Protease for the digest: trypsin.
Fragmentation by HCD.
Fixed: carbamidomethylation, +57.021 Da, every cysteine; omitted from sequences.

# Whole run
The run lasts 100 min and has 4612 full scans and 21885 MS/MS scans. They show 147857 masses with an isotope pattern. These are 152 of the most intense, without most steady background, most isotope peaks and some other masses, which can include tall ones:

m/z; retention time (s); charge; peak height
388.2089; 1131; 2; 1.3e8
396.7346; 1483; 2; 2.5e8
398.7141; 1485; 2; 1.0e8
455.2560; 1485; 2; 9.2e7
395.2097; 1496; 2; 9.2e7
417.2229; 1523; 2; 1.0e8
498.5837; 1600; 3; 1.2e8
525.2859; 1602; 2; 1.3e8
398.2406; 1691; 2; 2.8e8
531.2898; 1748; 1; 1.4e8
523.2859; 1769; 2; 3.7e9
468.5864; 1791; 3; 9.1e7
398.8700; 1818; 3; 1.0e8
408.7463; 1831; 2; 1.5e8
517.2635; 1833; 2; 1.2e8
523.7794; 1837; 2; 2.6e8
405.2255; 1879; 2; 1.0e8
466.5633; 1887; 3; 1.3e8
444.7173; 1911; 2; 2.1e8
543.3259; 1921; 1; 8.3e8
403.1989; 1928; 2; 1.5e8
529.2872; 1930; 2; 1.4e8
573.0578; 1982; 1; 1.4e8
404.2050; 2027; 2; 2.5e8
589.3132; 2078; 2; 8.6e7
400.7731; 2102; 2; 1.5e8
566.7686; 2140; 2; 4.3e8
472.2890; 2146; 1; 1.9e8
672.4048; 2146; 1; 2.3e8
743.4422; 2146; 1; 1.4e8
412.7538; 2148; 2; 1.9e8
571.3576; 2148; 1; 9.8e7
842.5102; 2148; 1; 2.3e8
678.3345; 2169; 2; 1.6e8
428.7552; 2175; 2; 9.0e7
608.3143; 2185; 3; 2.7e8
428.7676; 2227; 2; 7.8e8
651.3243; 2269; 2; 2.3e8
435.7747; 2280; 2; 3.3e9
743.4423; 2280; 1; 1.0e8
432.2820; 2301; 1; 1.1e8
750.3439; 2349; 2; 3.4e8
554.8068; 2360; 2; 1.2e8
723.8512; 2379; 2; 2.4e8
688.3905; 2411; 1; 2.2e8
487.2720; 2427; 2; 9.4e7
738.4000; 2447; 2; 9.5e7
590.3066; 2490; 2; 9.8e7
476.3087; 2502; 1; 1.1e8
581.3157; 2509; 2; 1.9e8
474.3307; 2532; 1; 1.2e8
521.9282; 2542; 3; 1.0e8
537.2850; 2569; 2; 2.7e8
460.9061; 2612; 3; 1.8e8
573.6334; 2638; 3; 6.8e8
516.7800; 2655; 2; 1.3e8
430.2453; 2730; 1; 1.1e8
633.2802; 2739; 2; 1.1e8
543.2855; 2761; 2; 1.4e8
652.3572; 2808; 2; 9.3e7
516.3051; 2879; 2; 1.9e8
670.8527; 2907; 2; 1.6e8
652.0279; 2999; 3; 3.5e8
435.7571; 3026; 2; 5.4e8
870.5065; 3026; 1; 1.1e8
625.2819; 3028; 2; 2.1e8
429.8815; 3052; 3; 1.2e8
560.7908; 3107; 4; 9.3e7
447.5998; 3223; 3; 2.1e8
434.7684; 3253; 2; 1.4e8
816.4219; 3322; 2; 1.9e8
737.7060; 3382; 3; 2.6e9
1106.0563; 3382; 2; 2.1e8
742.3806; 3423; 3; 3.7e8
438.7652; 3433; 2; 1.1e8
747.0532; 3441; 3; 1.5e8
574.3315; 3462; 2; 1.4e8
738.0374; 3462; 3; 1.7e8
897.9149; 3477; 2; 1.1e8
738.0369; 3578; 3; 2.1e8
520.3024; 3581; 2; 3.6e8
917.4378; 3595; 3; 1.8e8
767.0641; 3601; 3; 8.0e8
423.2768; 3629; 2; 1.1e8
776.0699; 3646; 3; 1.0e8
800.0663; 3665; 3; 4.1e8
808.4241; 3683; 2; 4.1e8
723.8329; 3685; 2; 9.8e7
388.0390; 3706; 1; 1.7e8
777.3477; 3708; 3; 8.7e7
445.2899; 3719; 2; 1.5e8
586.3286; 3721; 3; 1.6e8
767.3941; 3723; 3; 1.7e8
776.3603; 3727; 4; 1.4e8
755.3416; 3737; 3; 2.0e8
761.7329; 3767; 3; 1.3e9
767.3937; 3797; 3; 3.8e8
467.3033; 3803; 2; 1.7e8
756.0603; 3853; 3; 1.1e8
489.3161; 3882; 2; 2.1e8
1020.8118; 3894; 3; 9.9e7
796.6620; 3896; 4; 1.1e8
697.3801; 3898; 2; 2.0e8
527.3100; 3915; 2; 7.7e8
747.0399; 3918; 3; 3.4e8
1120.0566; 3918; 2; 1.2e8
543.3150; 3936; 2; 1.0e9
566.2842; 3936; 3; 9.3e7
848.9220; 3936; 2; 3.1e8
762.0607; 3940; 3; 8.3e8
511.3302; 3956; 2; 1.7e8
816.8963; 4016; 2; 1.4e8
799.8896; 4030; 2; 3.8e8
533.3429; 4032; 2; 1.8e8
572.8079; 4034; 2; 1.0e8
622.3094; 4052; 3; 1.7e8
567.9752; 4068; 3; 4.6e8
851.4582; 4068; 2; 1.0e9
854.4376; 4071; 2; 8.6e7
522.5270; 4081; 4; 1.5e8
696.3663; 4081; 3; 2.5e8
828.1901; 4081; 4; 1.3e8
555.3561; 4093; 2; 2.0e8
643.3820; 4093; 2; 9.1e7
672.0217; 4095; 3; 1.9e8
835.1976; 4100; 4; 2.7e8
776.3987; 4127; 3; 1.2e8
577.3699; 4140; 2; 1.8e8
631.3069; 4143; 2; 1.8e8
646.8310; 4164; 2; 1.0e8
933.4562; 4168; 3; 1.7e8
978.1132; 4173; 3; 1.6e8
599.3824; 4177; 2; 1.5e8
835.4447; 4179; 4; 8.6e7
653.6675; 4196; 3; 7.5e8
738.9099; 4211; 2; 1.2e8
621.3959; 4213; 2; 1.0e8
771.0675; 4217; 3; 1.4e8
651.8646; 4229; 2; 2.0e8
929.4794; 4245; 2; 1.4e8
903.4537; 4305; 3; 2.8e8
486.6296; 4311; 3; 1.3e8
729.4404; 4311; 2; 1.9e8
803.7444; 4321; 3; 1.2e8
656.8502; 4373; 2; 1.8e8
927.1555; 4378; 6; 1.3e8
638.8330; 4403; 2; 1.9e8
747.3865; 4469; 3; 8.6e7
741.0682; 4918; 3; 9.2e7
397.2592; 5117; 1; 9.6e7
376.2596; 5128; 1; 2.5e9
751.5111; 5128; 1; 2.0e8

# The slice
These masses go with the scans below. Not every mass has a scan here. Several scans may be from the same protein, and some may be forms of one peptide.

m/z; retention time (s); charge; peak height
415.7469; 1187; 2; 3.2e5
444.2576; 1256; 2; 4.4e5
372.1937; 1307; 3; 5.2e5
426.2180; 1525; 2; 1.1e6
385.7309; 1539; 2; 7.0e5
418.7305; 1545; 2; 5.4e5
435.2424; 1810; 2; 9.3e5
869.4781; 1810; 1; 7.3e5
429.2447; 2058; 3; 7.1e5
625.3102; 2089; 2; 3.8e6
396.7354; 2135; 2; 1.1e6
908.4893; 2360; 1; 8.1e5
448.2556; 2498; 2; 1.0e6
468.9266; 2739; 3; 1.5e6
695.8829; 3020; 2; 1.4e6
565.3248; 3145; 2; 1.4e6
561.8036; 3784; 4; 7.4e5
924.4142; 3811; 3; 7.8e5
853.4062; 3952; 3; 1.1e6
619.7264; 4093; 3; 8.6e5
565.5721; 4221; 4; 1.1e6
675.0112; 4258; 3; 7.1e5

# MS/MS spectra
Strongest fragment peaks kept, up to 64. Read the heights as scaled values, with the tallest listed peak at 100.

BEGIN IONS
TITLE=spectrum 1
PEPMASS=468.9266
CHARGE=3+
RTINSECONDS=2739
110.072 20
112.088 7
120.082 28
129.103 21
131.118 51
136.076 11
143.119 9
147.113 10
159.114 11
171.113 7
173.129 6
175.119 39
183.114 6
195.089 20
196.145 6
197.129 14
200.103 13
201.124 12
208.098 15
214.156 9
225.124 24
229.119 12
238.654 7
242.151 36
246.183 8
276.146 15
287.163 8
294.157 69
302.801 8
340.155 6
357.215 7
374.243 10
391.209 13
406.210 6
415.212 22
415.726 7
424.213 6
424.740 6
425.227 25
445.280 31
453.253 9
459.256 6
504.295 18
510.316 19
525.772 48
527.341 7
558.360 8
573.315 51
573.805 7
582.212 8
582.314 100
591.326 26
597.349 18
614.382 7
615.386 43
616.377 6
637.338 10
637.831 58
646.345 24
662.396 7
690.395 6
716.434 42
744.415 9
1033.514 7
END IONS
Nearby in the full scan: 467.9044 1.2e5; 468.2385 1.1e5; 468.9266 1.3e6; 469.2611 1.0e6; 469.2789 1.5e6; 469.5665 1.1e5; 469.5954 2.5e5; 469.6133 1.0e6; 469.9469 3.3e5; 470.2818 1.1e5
Proposed sequence: LQLDSSFSPVRR, probability 0.99
Peak assignments:
  112.088 imm(R-NH3)
  120.082 imm(F)
  175.119 y1
  197.129 internal PV
  201.124 internal LD-CO
  214.156 a2
  225.124 b2-NH3
  229.119 internal LD
  242.151 b2
  424.740 y7 2+
  459.256 y8-H2O 2+
  510.316 y4-NH3
  525.772 y9 2+
  527.341 y4
  573.315 y10-H2O 2+
  573.805 y10-NH3 2+
  582.314 y10 2+
  597.349 y5-NH3
  614.382 y5
  637.338 y11-H2O 2+
  637.831 y11-NH3 2+
  646.345 y11 2+
  744.415 y6-NH3
  1033.514 y9-NH3

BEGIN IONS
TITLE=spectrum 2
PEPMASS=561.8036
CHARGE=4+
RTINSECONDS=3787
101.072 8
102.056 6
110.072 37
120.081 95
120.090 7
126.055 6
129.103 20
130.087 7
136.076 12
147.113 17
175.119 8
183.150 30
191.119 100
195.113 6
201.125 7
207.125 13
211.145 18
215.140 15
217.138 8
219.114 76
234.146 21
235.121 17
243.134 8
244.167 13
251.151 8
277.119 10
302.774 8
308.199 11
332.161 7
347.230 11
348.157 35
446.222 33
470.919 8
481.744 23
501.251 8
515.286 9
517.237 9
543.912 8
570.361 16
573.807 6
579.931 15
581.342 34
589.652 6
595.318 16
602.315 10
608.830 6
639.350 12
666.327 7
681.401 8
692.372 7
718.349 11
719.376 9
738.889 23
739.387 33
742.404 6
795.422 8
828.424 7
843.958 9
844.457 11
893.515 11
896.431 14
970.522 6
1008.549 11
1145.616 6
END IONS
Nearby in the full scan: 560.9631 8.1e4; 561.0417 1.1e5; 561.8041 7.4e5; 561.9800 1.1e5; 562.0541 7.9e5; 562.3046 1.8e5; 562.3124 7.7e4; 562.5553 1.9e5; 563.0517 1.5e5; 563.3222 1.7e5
Proposed sequence: AFELPPLPYAHDALQPHISK, probability 0.99
Peak assignments:
  101.072 imm(Q)
  102.056 imm(E)
  110.072 imm(H)
  120.081 imm(F)
  129.103 y1-H2O
  130.087 y1-NH3
  136.076 imm(Y)
  147.113 y1
  183.150 internal LP-CO
  191.119 a2
  195.113 internal PP
  201.125 internal IS
  207.125 internal PH-CO
  211.145 internal LP
  215.140 internal EL-CO
  219.114 b2
  234.146 y2
  235.121 internal PH
  243.134 internal EL
  251.151 internal HI
  277.119 internal FE
  308.199 internal LPP
  332.161 internal PYA
  347.230 y3
  348.157 b3
  581.342 y5
  595.318 y16 3+
  608.830 y11 2+
  639.350 internal PPLPYA
  692.372 y6-NH3
  738.889 y13 2+
  739.387 y13 2+ iso1
  795.422 y14 2+
  843.958 y15 2+
  844.457 y15 2+ iso1
  893.515 y8
  1008.549 y9
  1145.616 y10

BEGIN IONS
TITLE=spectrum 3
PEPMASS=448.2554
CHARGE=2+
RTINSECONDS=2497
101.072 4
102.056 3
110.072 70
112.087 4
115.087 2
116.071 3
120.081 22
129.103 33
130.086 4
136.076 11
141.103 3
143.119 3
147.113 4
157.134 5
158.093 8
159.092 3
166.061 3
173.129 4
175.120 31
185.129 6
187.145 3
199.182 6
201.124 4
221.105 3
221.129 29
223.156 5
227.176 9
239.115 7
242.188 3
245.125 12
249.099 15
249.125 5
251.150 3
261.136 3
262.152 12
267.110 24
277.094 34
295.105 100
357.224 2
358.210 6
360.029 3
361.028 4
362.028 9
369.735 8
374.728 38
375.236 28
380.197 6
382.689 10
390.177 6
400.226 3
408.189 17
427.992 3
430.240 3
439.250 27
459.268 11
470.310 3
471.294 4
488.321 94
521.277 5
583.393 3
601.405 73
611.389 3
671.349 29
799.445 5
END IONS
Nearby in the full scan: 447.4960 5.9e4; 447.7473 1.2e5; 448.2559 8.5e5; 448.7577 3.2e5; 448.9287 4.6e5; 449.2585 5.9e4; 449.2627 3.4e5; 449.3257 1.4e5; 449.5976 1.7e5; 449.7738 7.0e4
Proposed sequence: [Formyl]-EHILLSR, probability 0.90
Peak assignments:
  102.056 imm(E)
  110.072 imm(H)
  112.087 imm(R-NH3)
  158.093 y1-NH3
  173.129 internal LS-CO
  175.120 y1
  199.182 internal IL-CO
  201.124 internal LS
  223.156 internal HI-CO
  227.176 internal IL
  245.125 y2-NH3
  251.150 internal HI
  262.152 y2
  267.110 a2
  277.094 b2-H2O
  295.105 b2
  357.224 y3-H2O
  358.210 y3-NH3
  369.735 y6 2+
  375.236 y3
  380.197 a3
  390.177 b3-H2O
  408.189 b3
  439.250 precursor-H2O 2+
  470.310 y4-H2O
  471.294 y4-NH3
  488.321 y4
  521.277 b4
  583.393 y5-H2O
  601.405 y5

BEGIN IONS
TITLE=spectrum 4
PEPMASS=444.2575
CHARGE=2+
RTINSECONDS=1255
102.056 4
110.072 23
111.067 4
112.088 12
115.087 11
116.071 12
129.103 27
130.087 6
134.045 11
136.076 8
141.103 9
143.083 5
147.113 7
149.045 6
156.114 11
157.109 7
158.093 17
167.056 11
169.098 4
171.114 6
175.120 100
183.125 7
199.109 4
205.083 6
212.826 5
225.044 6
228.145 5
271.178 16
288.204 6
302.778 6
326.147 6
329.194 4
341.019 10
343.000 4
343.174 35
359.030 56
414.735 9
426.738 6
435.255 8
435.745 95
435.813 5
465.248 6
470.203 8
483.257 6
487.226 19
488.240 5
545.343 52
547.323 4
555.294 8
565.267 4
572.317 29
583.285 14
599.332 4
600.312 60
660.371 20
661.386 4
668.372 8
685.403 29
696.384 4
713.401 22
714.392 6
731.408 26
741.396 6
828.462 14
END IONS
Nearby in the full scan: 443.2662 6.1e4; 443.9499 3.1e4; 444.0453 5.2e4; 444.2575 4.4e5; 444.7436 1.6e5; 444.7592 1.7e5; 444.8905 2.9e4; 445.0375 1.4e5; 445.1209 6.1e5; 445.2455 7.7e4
Proposed sequence: RADGSIIR, probability 0.99
Peak assignments:
  112.088 imm(R-NH3)
  157.109 y1-H2O
  158.093 y1-NH3
  175.120 y1
  228.145 b2
  271.178 y2-NH3
  288.204 y2
  326.147 b3-NH3
  343.174 b3
  435.255 precursor-H2O 2+
  435.745 precursor-NH3 2+
  470.203 b5-NH3
  487.226 b5
  545.343 y5
  572.317 a6
  583.285 b6-NH3
  600.312 b6
  660.371 y6
  685.403 a7
  713.401 b7
  731.408 y7

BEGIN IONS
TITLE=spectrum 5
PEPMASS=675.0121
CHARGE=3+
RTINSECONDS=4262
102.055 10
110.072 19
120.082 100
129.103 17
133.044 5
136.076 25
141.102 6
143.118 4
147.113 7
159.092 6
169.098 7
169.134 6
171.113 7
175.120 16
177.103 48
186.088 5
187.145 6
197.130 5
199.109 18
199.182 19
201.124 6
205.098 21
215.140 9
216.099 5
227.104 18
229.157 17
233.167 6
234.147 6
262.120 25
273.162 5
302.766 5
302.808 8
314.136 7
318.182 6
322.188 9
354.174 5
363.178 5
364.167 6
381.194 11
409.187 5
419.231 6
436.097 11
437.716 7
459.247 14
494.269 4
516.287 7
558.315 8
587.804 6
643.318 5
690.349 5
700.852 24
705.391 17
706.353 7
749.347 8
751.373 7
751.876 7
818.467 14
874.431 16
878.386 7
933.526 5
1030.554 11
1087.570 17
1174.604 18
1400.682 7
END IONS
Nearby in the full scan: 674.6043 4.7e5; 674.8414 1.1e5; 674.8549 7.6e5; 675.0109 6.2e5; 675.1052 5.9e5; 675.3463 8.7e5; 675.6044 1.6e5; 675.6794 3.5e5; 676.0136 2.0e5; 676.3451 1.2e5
Proposed sequence: GFGFITPESGPDLFVHFR, probability 0.99
Peak assignments:
  102.055 imm(E)
  110.072 imm(H)
  120.082 imm(F)
  171.113 internal TP-CO
  175.120 y1
  177.103 a2
  187.145 internal IT-CO
  197.130 internal IT-H2O
  199.109 internal TP
  205.098 b2
  215.140 internal IT
  227.104 internal PE
  262.120 b3
  314.136 internal PES
  318.182 internal GFI
  322.188 y2
  381.194 a4
  409.187 b4
  419.231 internal GFIT
  459.247 y3
  558.315 y4
  587.804 y10 2+
  643.318 y11-H2O 2+
  700.852 y12 2+
  705.391 y5
  751.373 y13 2+
  751.876 y13 2+ iso1
  818.467 y6
  1030.554 y8
  1087.570 y9
  1174.604 y10
  1400.682 y12

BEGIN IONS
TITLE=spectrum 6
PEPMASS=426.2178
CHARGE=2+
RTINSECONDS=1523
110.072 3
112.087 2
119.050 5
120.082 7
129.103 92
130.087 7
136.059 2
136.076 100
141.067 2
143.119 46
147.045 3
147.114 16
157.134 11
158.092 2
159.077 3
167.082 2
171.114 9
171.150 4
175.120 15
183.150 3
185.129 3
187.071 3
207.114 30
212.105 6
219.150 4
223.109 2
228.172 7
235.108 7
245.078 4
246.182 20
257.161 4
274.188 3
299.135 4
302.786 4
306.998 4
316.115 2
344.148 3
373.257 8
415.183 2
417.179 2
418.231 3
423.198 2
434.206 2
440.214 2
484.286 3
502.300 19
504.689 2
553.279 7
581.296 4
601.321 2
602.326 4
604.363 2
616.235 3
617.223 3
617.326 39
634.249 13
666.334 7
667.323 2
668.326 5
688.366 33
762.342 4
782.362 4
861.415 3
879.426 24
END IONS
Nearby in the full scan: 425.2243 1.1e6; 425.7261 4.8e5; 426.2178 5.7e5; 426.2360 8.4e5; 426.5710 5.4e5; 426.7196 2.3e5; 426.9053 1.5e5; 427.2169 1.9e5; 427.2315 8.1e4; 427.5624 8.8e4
Proposed sequence: YADEVVR, probability 0.99
Peak assignments:
  112.087 imm(R-NH3)
  136.076 imm(Y)
  158.092 y1-NH3
  159.077 internal AD-CO
  175.120 y1
  187.071 internal AD
  207.114 a2
  235.108 b2
  245.078 internal DE
  257.161 y2-NH3
  274.188 y2
  316.115 internal ADE
  344.148 internal DEV
  373.257 y3
  415.183 internal ADEV
  484.286 y4-H2O
  502.300 y4
  617.326 y5
  688.366 y6

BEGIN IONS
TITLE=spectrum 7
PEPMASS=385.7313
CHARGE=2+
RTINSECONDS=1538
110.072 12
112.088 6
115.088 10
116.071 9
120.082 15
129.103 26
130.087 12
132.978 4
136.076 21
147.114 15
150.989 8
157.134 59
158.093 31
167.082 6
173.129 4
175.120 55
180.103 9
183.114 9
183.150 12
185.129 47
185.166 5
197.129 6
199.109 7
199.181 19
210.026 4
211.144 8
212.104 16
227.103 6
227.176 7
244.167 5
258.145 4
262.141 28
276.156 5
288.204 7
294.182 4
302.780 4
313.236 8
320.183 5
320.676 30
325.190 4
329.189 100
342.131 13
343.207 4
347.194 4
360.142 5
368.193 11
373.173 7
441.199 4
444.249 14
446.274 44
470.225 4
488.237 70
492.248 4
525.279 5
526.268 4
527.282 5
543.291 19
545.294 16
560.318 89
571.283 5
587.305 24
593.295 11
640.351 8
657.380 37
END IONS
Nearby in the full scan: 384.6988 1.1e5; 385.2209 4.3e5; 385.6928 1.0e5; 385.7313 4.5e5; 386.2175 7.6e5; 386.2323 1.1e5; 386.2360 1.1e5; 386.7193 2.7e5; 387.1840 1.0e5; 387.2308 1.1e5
Proposed sequence: LPNGTIR, probability 0.95
Peak assignments:
  112.088 imm(R-NH3)
  158.093 y1-NH3
  175.120 y1
  183.150 a2
  211.144 b2
  212.104 internal PN
  288.204 y2
  320.183 y6-H2O 2+
  320.676 y6-NH3 2+
  325.190 b3
  329.189 y6 2+
  446.274 y4
  543.291 y5-NH3
  560.318 y5
  640.351 y6-NH3

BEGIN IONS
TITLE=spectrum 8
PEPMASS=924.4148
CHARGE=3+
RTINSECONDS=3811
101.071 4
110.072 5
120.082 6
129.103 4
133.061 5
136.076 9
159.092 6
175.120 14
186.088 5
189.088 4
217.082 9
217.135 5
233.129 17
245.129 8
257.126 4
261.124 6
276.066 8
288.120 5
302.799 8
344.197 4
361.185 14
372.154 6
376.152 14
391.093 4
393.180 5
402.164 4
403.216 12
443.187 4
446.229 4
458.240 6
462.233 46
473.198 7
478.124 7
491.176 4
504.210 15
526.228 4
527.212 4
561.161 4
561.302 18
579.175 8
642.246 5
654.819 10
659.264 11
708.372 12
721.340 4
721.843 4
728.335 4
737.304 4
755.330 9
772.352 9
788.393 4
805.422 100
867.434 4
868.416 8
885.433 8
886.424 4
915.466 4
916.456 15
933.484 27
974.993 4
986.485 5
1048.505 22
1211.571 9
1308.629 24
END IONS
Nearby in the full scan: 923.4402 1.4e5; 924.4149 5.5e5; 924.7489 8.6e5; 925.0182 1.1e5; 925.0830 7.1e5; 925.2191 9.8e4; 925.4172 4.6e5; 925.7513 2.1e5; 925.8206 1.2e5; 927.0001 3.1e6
Proposed sequence: TDANAADLLTSDCDPYDQPFVTGT[Formyl]R, probability 0.85
Peak assignments:
  101.071 imm(Q)
  120.082 imm(F)
  136.076 imm(Y)
  175.120 y1
  186.088 internal AN
  189.088 a2
  217.082 b2
  217.135 internal PF-CO
  233.129 internal PY-CO
  245.129 internal PF
  257.126 internal ANA
  261.124 internal PY
  276.066 internal DC
  288.120 b3
  344.197 internal PFV
  361.185 y3
  372.154 internal DANA
  376.152 internal DPY
  391.093 internal DCD
  402.164 b4
  403.216 y7 2+
  458.240 y8-H2O 2+
  462.233 y4
  473.198 b5
  478.124 internal SDCD
  491.176 internal DPYD
  504.210 internal PYDQ
  526.228 b6-H2O
  527.212 b6-NH3
  561.302 y5
  642.246 b7-NH3
  654.819 y11 2+
  659.264 b7
  708.372 y6
  755.330 b8-NH3
  772.352 b8
  788.393 y7-NH3
  805.422 y7
  868.416 b9-NH3
  885.433 b9
  915.466 y8-H2O
  916.456 y8-NH3
  933.484 y8
  986.485 b10
  1048.505 y9
  1211.571 y10
  1308.629 y11

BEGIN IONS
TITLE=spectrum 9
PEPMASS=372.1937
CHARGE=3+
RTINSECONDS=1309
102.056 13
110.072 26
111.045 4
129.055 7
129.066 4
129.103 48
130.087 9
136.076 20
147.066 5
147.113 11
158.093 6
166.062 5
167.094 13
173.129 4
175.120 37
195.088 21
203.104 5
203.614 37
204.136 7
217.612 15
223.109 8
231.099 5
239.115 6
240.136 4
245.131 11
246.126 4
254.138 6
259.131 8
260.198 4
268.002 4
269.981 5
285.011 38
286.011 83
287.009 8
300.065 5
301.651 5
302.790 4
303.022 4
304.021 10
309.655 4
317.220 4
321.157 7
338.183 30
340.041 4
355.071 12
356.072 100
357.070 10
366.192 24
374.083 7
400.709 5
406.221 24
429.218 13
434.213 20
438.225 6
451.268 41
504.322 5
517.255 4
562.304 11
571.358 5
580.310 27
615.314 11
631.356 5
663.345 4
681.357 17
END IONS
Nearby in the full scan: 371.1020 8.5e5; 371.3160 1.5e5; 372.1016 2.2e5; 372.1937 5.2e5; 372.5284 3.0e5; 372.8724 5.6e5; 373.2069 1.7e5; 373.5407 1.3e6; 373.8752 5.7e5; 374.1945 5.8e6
Proposed sequence: [Gln->pyro-Glu]-QKGHTELYR, probability 0.99
Peak assignments:
  102.056 imm(E)
  110.072 imm(H)
  136.076 imm(Y)
  158.093 y1-NH3
  175.120 y1
  217.612 b4 2+
  223.109 b2-NH3
  240.136 b2
  259.131 b5-H2O 2+
  321.157 y2-NH3
  338.183 y2
  366.192 precursor-H2O 3+
  400.709 y6-H2O 2+
  406.221 a4
  429.218 y7-H2O 2+
  434.213 b4
  438.225 y7 2+
  451.268 y3
  517.255 b5-H2O
  562.304 y4-H2O
  580.310 y4
  663.345 y5-H2O
  681.357 y5

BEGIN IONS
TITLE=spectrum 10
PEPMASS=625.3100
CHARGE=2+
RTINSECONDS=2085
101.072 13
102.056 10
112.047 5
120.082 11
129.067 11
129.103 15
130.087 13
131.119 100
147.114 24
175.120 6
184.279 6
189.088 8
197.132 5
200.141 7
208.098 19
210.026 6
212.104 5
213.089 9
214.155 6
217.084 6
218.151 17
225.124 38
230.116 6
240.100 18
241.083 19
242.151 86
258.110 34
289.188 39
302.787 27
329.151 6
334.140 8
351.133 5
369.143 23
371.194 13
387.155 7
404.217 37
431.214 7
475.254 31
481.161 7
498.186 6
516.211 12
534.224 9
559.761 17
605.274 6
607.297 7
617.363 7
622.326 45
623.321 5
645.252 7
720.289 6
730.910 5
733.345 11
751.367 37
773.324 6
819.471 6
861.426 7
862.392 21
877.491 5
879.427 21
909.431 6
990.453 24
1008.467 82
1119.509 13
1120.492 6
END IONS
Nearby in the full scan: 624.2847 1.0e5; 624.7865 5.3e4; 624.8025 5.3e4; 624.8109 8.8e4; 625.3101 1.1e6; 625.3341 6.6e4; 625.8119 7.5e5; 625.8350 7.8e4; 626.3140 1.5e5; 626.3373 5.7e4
Proposed sequence: LQEQEFADAAK, probability 0.99
Peak assignments:
  101.072 imm(Q)
  102.056 imm(E)
  120.082 imm(F)
  129.103 y1-H2O
  130.087 y1-NH3
  147.114 y1
  200.141 y2-H2O
  214.155 a2
  218.151 y2
  225.124 b2-NH3
  230.116 internal QE-CO
  240.100 internal QE-H2O
  242.151 b2
  258.110 internal QE
  289.188 y3
  334.140 internal FAD
  369.143 internal EQE-H2O
  371.194 b3
  387.155 internal EQE
  404.217 y4
  431.214 y8-H2O 2+
  475.254 y5
  534.224 internal EQEF
  559.761 y10-H2O 2+
  622.326 y6
  751.367 y7
  862.392 y8-NH3
  879.427 y8
  990.453 y9-H2O
  1008.467 y9
  1119.509 y10-NH3

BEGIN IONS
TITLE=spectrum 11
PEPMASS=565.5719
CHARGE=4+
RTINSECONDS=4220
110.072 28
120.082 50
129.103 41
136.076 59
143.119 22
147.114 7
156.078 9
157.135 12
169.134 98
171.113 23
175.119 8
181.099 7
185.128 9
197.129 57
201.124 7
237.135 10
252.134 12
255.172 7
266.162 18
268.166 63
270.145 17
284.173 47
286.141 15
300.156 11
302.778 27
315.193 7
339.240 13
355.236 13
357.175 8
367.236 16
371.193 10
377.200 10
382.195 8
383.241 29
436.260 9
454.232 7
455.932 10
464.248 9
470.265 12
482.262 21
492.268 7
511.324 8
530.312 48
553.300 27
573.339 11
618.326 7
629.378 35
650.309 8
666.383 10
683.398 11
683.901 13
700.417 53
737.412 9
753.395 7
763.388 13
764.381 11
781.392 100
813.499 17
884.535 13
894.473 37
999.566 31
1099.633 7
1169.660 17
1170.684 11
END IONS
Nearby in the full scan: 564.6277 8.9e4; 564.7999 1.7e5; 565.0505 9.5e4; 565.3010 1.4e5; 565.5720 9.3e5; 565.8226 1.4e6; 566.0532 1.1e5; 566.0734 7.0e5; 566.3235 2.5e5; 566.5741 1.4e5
Proposed sequence: YGYKPTAIPVAVDALAVFVHK, probability 0.99
Peak assignments:
  110.072 imm(H)
  120.082 imm(F)
  129.103 y1-H2O
  136.076 imm(Y)
  143.119 internal VA-CO
  147.114 y1
  157.135 internal AI-CO
  169.134 internal PV-CO
  171.113 internal VA
  185.128 internal AI
  197.129 internal PV
  237.135 internal VH
  252.134 internal PTA-H2O
  266.162 y2-H2O
  268.166 internal PVA
  270.145 internal PTA
  284.173 y2
  286.141 internal AVD
  300.156 internal DAL
  315.193 y5 2+
  355.236 internal ALAV
  357.175 internal AVDA
  367.236 internal PVAV
  371.193 internal DALA
  382.195 b7-H2O 2+
  383.241 y3
  455.932 y13 3+
  482.262 internal PVAVD
  530.312 y4
  553.300 internal PVAVDA
  629.378 y5
  683.398 y13 2+
  683.901 y13 2+ iso1
  700.417 y6
  753.395 a7
  763.388 b7-H2O
  781.392 b7
  813.499 y7
  884.535 y8
  894.473 b8
  999.566 y9
  1169.660 y11

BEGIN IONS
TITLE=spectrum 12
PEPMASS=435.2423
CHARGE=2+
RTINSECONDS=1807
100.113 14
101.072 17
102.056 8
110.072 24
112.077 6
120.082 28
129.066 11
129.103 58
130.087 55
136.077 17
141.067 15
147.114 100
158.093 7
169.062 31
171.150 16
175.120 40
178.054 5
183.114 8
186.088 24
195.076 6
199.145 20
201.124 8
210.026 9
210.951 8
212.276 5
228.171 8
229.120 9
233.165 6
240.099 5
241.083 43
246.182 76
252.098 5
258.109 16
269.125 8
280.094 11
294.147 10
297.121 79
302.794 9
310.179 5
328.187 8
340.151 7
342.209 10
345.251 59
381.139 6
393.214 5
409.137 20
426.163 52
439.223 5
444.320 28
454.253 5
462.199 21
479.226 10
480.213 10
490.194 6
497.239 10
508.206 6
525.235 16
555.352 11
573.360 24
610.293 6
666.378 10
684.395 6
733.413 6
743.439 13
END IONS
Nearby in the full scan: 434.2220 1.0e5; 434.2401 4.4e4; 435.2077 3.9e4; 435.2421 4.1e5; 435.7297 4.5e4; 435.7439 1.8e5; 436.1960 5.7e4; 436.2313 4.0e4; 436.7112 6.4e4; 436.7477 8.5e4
Proposed sequence: [Gln->pyro-Glu]-QGQEVVVK, probability 0.99
Peak assignments:
  101.072 imm(Q)
  102.056 imm(E)
  129.103 y1-H2O
  130.087 y1-NH3
  141.067 a2
  147.114 y1
  158.093 internal GQ-CO
  169.062 b2
  171.150 internal VV-CO
  186.088 internal GQ
  199.145 internal VV
  201.124 internal EV-CO
  228.171 y2-H2O
  229.120 internal EV
  240.099 internal QE-H2O
  246.182 y2
  258.109 internal QE
  269.125 a3
  280.094 b3-NH3
  297.121 b3
  310.179 internal EVV-H2O
  328.187 internal EVV
  342.209 y6-H2O 2+
  345.251 y3
  409.137 b4-NH3
  426.163 b4
  444.320 y4
  497.239 a5
  508.206 b5-NH3
  525.235 b5
  555.352 y5-H2O
  573.360 y5
  684.395 y6-NH3

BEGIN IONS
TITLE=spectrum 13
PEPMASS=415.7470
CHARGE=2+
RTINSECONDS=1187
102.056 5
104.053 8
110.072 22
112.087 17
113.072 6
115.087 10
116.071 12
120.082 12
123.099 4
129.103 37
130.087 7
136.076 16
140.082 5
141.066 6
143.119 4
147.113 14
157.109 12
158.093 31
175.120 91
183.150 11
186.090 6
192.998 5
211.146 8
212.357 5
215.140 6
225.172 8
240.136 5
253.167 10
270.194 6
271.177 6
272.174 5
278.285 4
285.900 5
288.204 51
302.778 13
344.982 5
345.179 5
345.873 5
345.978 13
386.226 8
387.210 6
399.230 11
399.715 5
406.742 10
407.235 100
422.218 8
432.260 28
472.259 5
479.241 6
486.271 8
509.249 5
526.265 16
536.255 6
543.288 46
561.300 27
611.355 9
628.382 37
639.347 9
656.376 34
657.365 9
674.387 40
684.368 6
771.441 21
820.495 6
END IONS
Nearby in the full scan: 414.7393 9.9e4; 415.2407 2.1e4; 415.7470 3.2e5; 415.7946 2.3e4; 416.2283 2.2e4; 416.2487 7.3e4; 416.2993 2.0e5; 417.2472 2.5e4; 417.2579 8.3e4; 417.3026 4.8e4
Proposed sequence: RLESGLR, probability 0.95
Peak assignments:
  102.056 imm(E)
  112.087 imm(R-NH3)
  157.109 y1-H2O
  158.093 y1-NH3
  175.120 y1
  253.167 b2-NH3
  270.194 b2
  271.177 y2-NH3
  288.204 y2
  406.742 precursor-H2O 2+
  407.235 precursor-NH3 2+
  432.260 y4
  486.271 b4
  526.265 b5-NH3
  543.288 b5
  561.300 y5
  628.382 a6
  639.347 b6-NH3
  656.376 b6
  657.365 y6-NH3
  674.387 y6

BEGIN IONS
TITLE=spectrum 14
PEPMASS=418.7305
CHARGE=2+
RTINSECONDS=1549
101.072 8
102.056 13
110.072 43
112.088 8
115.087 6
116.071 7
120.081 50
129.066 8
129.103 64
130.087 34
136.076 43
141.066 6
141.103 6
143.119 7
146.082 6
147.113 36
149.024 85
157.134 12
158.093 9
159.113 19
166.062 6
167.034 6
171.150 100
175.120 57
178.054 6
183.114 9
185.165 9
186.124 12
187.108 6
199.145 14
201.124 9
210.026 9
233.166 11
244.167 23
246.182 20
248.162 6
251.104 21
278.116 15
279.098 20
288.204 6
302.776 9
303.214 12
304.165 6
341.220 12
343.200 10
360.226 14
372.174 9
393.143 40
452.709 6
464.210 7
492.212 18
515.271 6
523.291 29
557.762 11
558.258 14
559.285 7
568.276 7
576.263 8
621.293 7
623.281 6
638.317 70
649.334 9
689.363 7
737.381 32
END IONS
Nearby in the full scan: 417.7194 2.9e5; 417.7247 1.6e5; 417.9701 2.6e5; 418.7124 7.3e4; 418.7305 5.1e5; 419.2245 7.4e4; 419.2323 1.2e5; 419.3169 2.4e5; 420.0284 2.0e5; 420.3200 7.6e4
Proposed sequence: VVDYNVK, probability 0.99
Peak assignments:
  129.103 y1-H2O
  130.087 y1-NH3
  136.076 imm(Y)
  147.113 y1
  171.150 a2
  199.145 b2
  246.182 y2
  343.200 y3-NH3
  360.226 y3
  393.143 internal DYN
  492.212 internal VDYN
  523.291 y4
  621.293 y5-NH3
  638.317 y5
  737.381 y6

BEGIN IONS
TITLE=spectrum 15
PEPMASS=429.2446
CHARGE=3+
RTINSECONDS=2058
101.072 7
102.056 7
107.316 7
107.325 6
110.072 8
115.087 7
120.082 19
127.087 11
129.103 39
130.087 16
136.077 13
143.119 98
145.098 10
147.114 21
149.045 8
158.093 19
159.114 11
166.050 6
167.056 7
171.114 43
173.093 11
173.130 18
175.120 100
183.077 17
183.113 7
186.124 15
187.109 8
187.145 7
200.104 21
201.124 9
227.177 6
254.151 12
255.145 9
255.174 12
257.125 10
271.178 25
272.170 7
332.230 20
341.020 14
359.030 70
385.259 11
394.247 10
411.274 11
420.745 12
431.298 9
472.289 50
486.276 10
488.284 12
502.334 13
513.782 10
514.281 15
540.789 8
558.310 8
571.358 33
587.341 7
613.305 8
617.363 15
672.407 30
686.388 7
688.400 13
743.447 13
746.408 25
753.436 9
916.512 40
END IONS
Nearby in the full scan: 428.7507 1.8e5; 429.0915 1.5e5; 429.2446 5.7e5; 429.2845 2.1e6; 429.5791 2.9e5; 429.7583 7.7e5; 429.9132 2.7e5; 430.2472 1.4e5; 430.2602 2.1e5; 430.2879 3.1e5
Proposed sequence: AVAQGIEDAVGKK, probability 0.99
Peak assignments:
  101.072 imm(Q)
  102.056 imm(E)
  129.103 y1-H2O
  130.087 y1-NH3
  143.119 a2
  147.114 y1
  171.114 b2
  257.125 internal AQG
  332.230 y3
  431.298 y4
  502.334 y5
  513.782 y10-H2O 2+
  514.281 y10-NH3 2+
  558.310 y11 2+
  617.363 y6
  746.408 y7
  916.512 y9
Further peaks fit a co-eluting peptide: VSTVSLPR [z=2] - y1 175.120, b2 187.109, y2 272.170, y3 385.259, y4 472.289, y5 571.358, b6 587.341, y6 672.407

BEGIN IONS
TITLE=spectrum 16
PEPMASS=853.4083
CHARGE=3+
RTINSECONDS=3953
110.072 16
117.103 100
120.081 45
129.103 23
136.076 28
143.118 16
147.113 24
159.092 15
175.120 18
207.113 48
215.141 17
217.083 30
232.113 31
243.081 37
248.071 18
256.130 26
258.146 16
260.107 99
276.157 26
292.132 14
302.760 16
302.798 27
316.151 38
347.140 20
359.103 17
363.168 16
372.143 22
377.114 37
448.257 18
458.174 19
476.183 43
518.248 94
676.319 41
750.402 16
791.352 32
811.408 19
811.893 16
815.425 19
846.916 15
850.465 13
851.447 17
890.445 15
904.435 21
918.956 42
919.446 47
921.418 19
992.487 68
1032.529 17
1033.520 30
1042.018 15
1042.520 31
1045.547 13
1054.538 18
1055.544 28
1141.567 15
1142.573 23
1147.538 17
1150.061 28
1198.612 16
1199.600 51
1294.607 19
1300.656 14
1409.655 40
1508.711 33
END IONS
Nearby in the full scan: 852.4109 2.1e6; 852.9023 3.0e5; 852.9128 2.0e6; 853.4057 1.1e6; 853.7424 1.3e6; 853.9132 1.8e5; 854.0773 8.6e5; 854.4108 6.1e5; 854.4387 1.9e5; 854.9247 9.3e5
Proposed sequence: VCSEVFGSAVVEFDKIDSAP[Oxidation]EEK, probability 0.75
Peak assignments:
  120.081 imm(F)
  129.103 y1-H2O
  147.113 y1
  217.083 internal SE
  232.113 a2
  248.071 internal CS
  258.146 y2-H2O
  260.107 b2
  276.157 y2
  292.132 internal FGS
  316.151 internal SEV
  347.140 b3
  359.103 internal CSE-H2O
  363.168 internal FGSA
  372.143 internal P[Oxidation]EE
  377.114 internal CSE
  458.174 b4-H2O
  476.183 b4
  518.248 y4
  676.319 y6
  791.352 y7
  811.408 y14 2+
  846.916 y15 2+
  890.445 y16 2+
  904.435 y8
  918.956 y17 2+
  992.487 y18 2+
  1032.529 y9
  1033.520 y19-NH3 2+
  1042.018 y19 2+
  1042.520 y19 2+ iso1
  1147.538 y10
  1150.061 y21 2+
  1294.607 y11

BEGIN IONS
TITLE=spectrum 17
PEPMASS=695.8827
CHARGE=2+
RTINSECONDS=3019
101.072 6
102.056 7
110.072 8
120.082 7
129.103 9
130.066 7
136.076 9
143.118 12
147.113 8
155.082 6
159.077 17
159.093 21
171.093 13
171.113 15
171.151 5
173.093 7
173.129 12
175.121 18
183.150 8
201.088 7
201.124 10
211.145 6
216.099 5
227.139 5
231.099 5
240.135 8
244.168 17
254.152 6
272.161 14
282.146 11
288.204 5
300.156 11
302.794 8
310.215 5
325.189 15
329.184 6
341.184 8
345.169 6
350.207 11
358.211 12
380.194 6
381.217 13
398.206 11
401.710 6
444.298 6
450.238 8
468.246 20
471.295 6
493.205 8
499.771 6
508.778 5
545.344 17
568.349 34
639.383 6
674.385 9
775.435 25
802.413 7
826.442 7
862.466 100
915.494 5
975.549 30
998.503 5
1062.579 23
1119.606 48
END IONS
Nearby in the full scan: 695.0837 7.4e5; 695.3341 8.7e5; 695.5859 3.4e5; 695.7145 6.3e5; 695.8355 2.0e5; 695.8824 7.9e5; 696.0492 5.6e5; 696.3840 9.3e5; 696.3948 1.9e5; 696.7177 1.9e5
Proposed sequence: TGIGSISTETGVLR, probability 0.99
Peak assignments:
  102.056 imm(E)
  143.118 internal GI-CO
  159.077 b2
  171.113 internal GI
  173.129 internal SI-CO
  175.121 y1
  201.124 internal SI
  231.099 internal TE
  244.168 a3
  254.152 b3-H2O
  272.161 b3
  288.204 y2
  329.184 b4
  398.206 b5-H2O
  444.298 y4
  545.344 y5
  674.385 y6
  775.435 y7
  862.466 y8
  975.549 y9
  1062.579 y10
  1119.606 y11

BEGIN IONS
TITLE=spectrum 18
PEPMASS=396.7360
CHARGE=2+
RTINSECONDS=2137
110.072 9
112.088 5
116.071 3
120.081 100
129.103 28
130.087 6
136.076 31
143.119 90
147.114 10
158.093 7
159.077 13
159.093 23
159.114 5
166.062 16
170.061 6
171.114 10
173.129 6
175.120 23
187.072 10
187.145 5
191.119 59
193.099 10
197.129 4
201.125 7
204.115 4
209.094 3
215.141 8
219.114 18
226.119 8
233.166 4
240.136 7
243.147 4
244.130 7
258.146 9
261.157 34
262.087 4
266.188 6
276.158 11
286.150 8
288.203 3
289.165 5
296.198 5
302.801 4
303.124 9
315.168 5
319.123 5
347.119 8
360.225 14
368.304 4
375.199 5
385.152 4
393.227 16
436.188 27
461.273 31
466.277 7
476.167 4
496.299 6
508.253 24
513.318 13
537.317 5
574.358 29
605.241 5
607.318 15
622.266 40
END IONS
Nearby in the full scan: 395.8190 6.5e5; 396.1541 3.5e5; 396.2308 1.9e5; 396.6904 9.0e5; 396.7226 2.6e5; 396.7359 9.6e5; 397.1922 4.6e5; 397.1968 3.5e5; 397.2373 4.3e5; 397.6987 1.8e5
Proposed sequence: AFITVNK, probability 0.99
Peak assignments:
  120.081 imm(F)
  129.103 y1-H2O
  130.087 y1-NH3
  147.114 y1
  191.119 a2
  219.114 b2
  243.147 y2-H2O
  244.130 y2-NH3
  261.157 y2
  315.168 internal TVN
  360.225 y3
  461.273 y4
  574.358 y5

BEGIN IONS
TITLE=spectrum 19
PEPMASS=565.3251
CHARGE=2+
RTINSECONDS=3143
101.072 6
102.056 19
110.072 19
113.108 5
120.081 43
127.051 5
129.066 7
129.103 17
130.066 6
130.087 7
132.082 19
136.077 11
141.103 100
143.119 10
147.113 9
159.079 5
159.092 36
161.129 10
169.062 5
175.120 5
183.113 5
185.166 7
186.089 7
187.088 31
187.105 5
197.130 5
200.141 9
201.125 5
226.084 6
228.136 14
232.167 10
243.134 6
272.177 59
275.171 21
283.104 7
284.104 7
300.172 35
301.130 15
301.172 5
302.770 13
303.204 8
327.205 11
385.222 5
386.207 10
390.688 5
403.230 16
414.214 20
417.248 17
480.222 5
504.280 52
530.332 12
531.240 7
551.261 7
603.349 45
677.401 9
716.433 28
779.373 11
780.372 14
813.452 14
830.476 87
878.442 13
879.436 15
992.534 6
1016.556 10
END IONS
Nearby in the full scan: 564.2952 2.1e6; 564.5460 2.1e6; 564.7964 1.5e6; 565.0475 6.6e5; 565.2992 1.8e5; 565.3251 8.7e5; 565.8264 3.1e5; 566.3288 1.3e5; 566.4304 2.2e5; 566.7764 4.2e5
Proposed sequence: LWNLVTQGAK, probability 0.99
Peak assignments:
  101.072 imm(Q)
  129.066 internal GA
  129.103 y1-H2O
  130.087 y1-NH3
  147.113 y1
  159.092 imm(W)
  186.089 internal QG
  200.141 y2-H2O
  201.125 y2-NH3
  228.136 internal NL
  272.177 a2
  275.171 y3
  300.172 b2
  301.130 internal WN
  327.205 internal NLV
  385.222 y4-H2O
  386.207 y4-NH3
  403.230 y4
  414.214 b3
  504.280 y5
  603.349 y6
  716.433 y7
  813.452 y8-NH3
  830.476 y8
  1016.556 y9

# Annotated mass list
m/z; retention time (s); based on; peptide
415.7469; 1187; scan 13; RLESGLR
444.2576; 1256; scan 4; RADGSIIR
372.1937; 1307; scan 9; [Gln->pyro-Glu]-QKGHTELYR
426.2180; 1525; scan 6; YADEVVR
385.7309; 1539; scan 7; LPNGTIR
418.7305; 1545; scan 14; VVDYNVK
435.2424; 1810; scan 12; [Gln->pyro-Glu]-QGQEVVVK
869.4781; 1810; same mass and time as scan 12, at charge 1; [Gln->pyro-Glu]-QGQEVVVK
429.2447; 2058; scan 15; AVAQGIEDAVGKK
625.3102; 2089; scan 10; LQEQEFADAAK
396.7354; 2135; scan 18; AFITVNK
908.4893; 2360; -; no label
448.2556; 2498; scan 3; [Formyl]-EHILLSR
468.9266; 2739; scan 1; LQLDSSFSPVRR
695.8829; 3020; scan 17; TGIGSISTETGVLR
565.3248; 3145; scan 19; LWNLVTQGAK
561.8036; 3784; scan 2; AFELPPLPYAHDALQPHISK
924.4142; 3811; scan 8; TDANAADLLTSDCDPYDQPFVTGT[Formyl]R
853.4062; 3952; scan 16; VCSEVFGSAVVEFDKIDSAP[Oxidation]EEK (uncertain)
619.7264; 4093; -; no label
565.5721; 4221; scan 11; YGYKPTAIPVAVDALAVFVHK
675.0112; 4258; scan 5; GFGFITPESGPDLFVHFR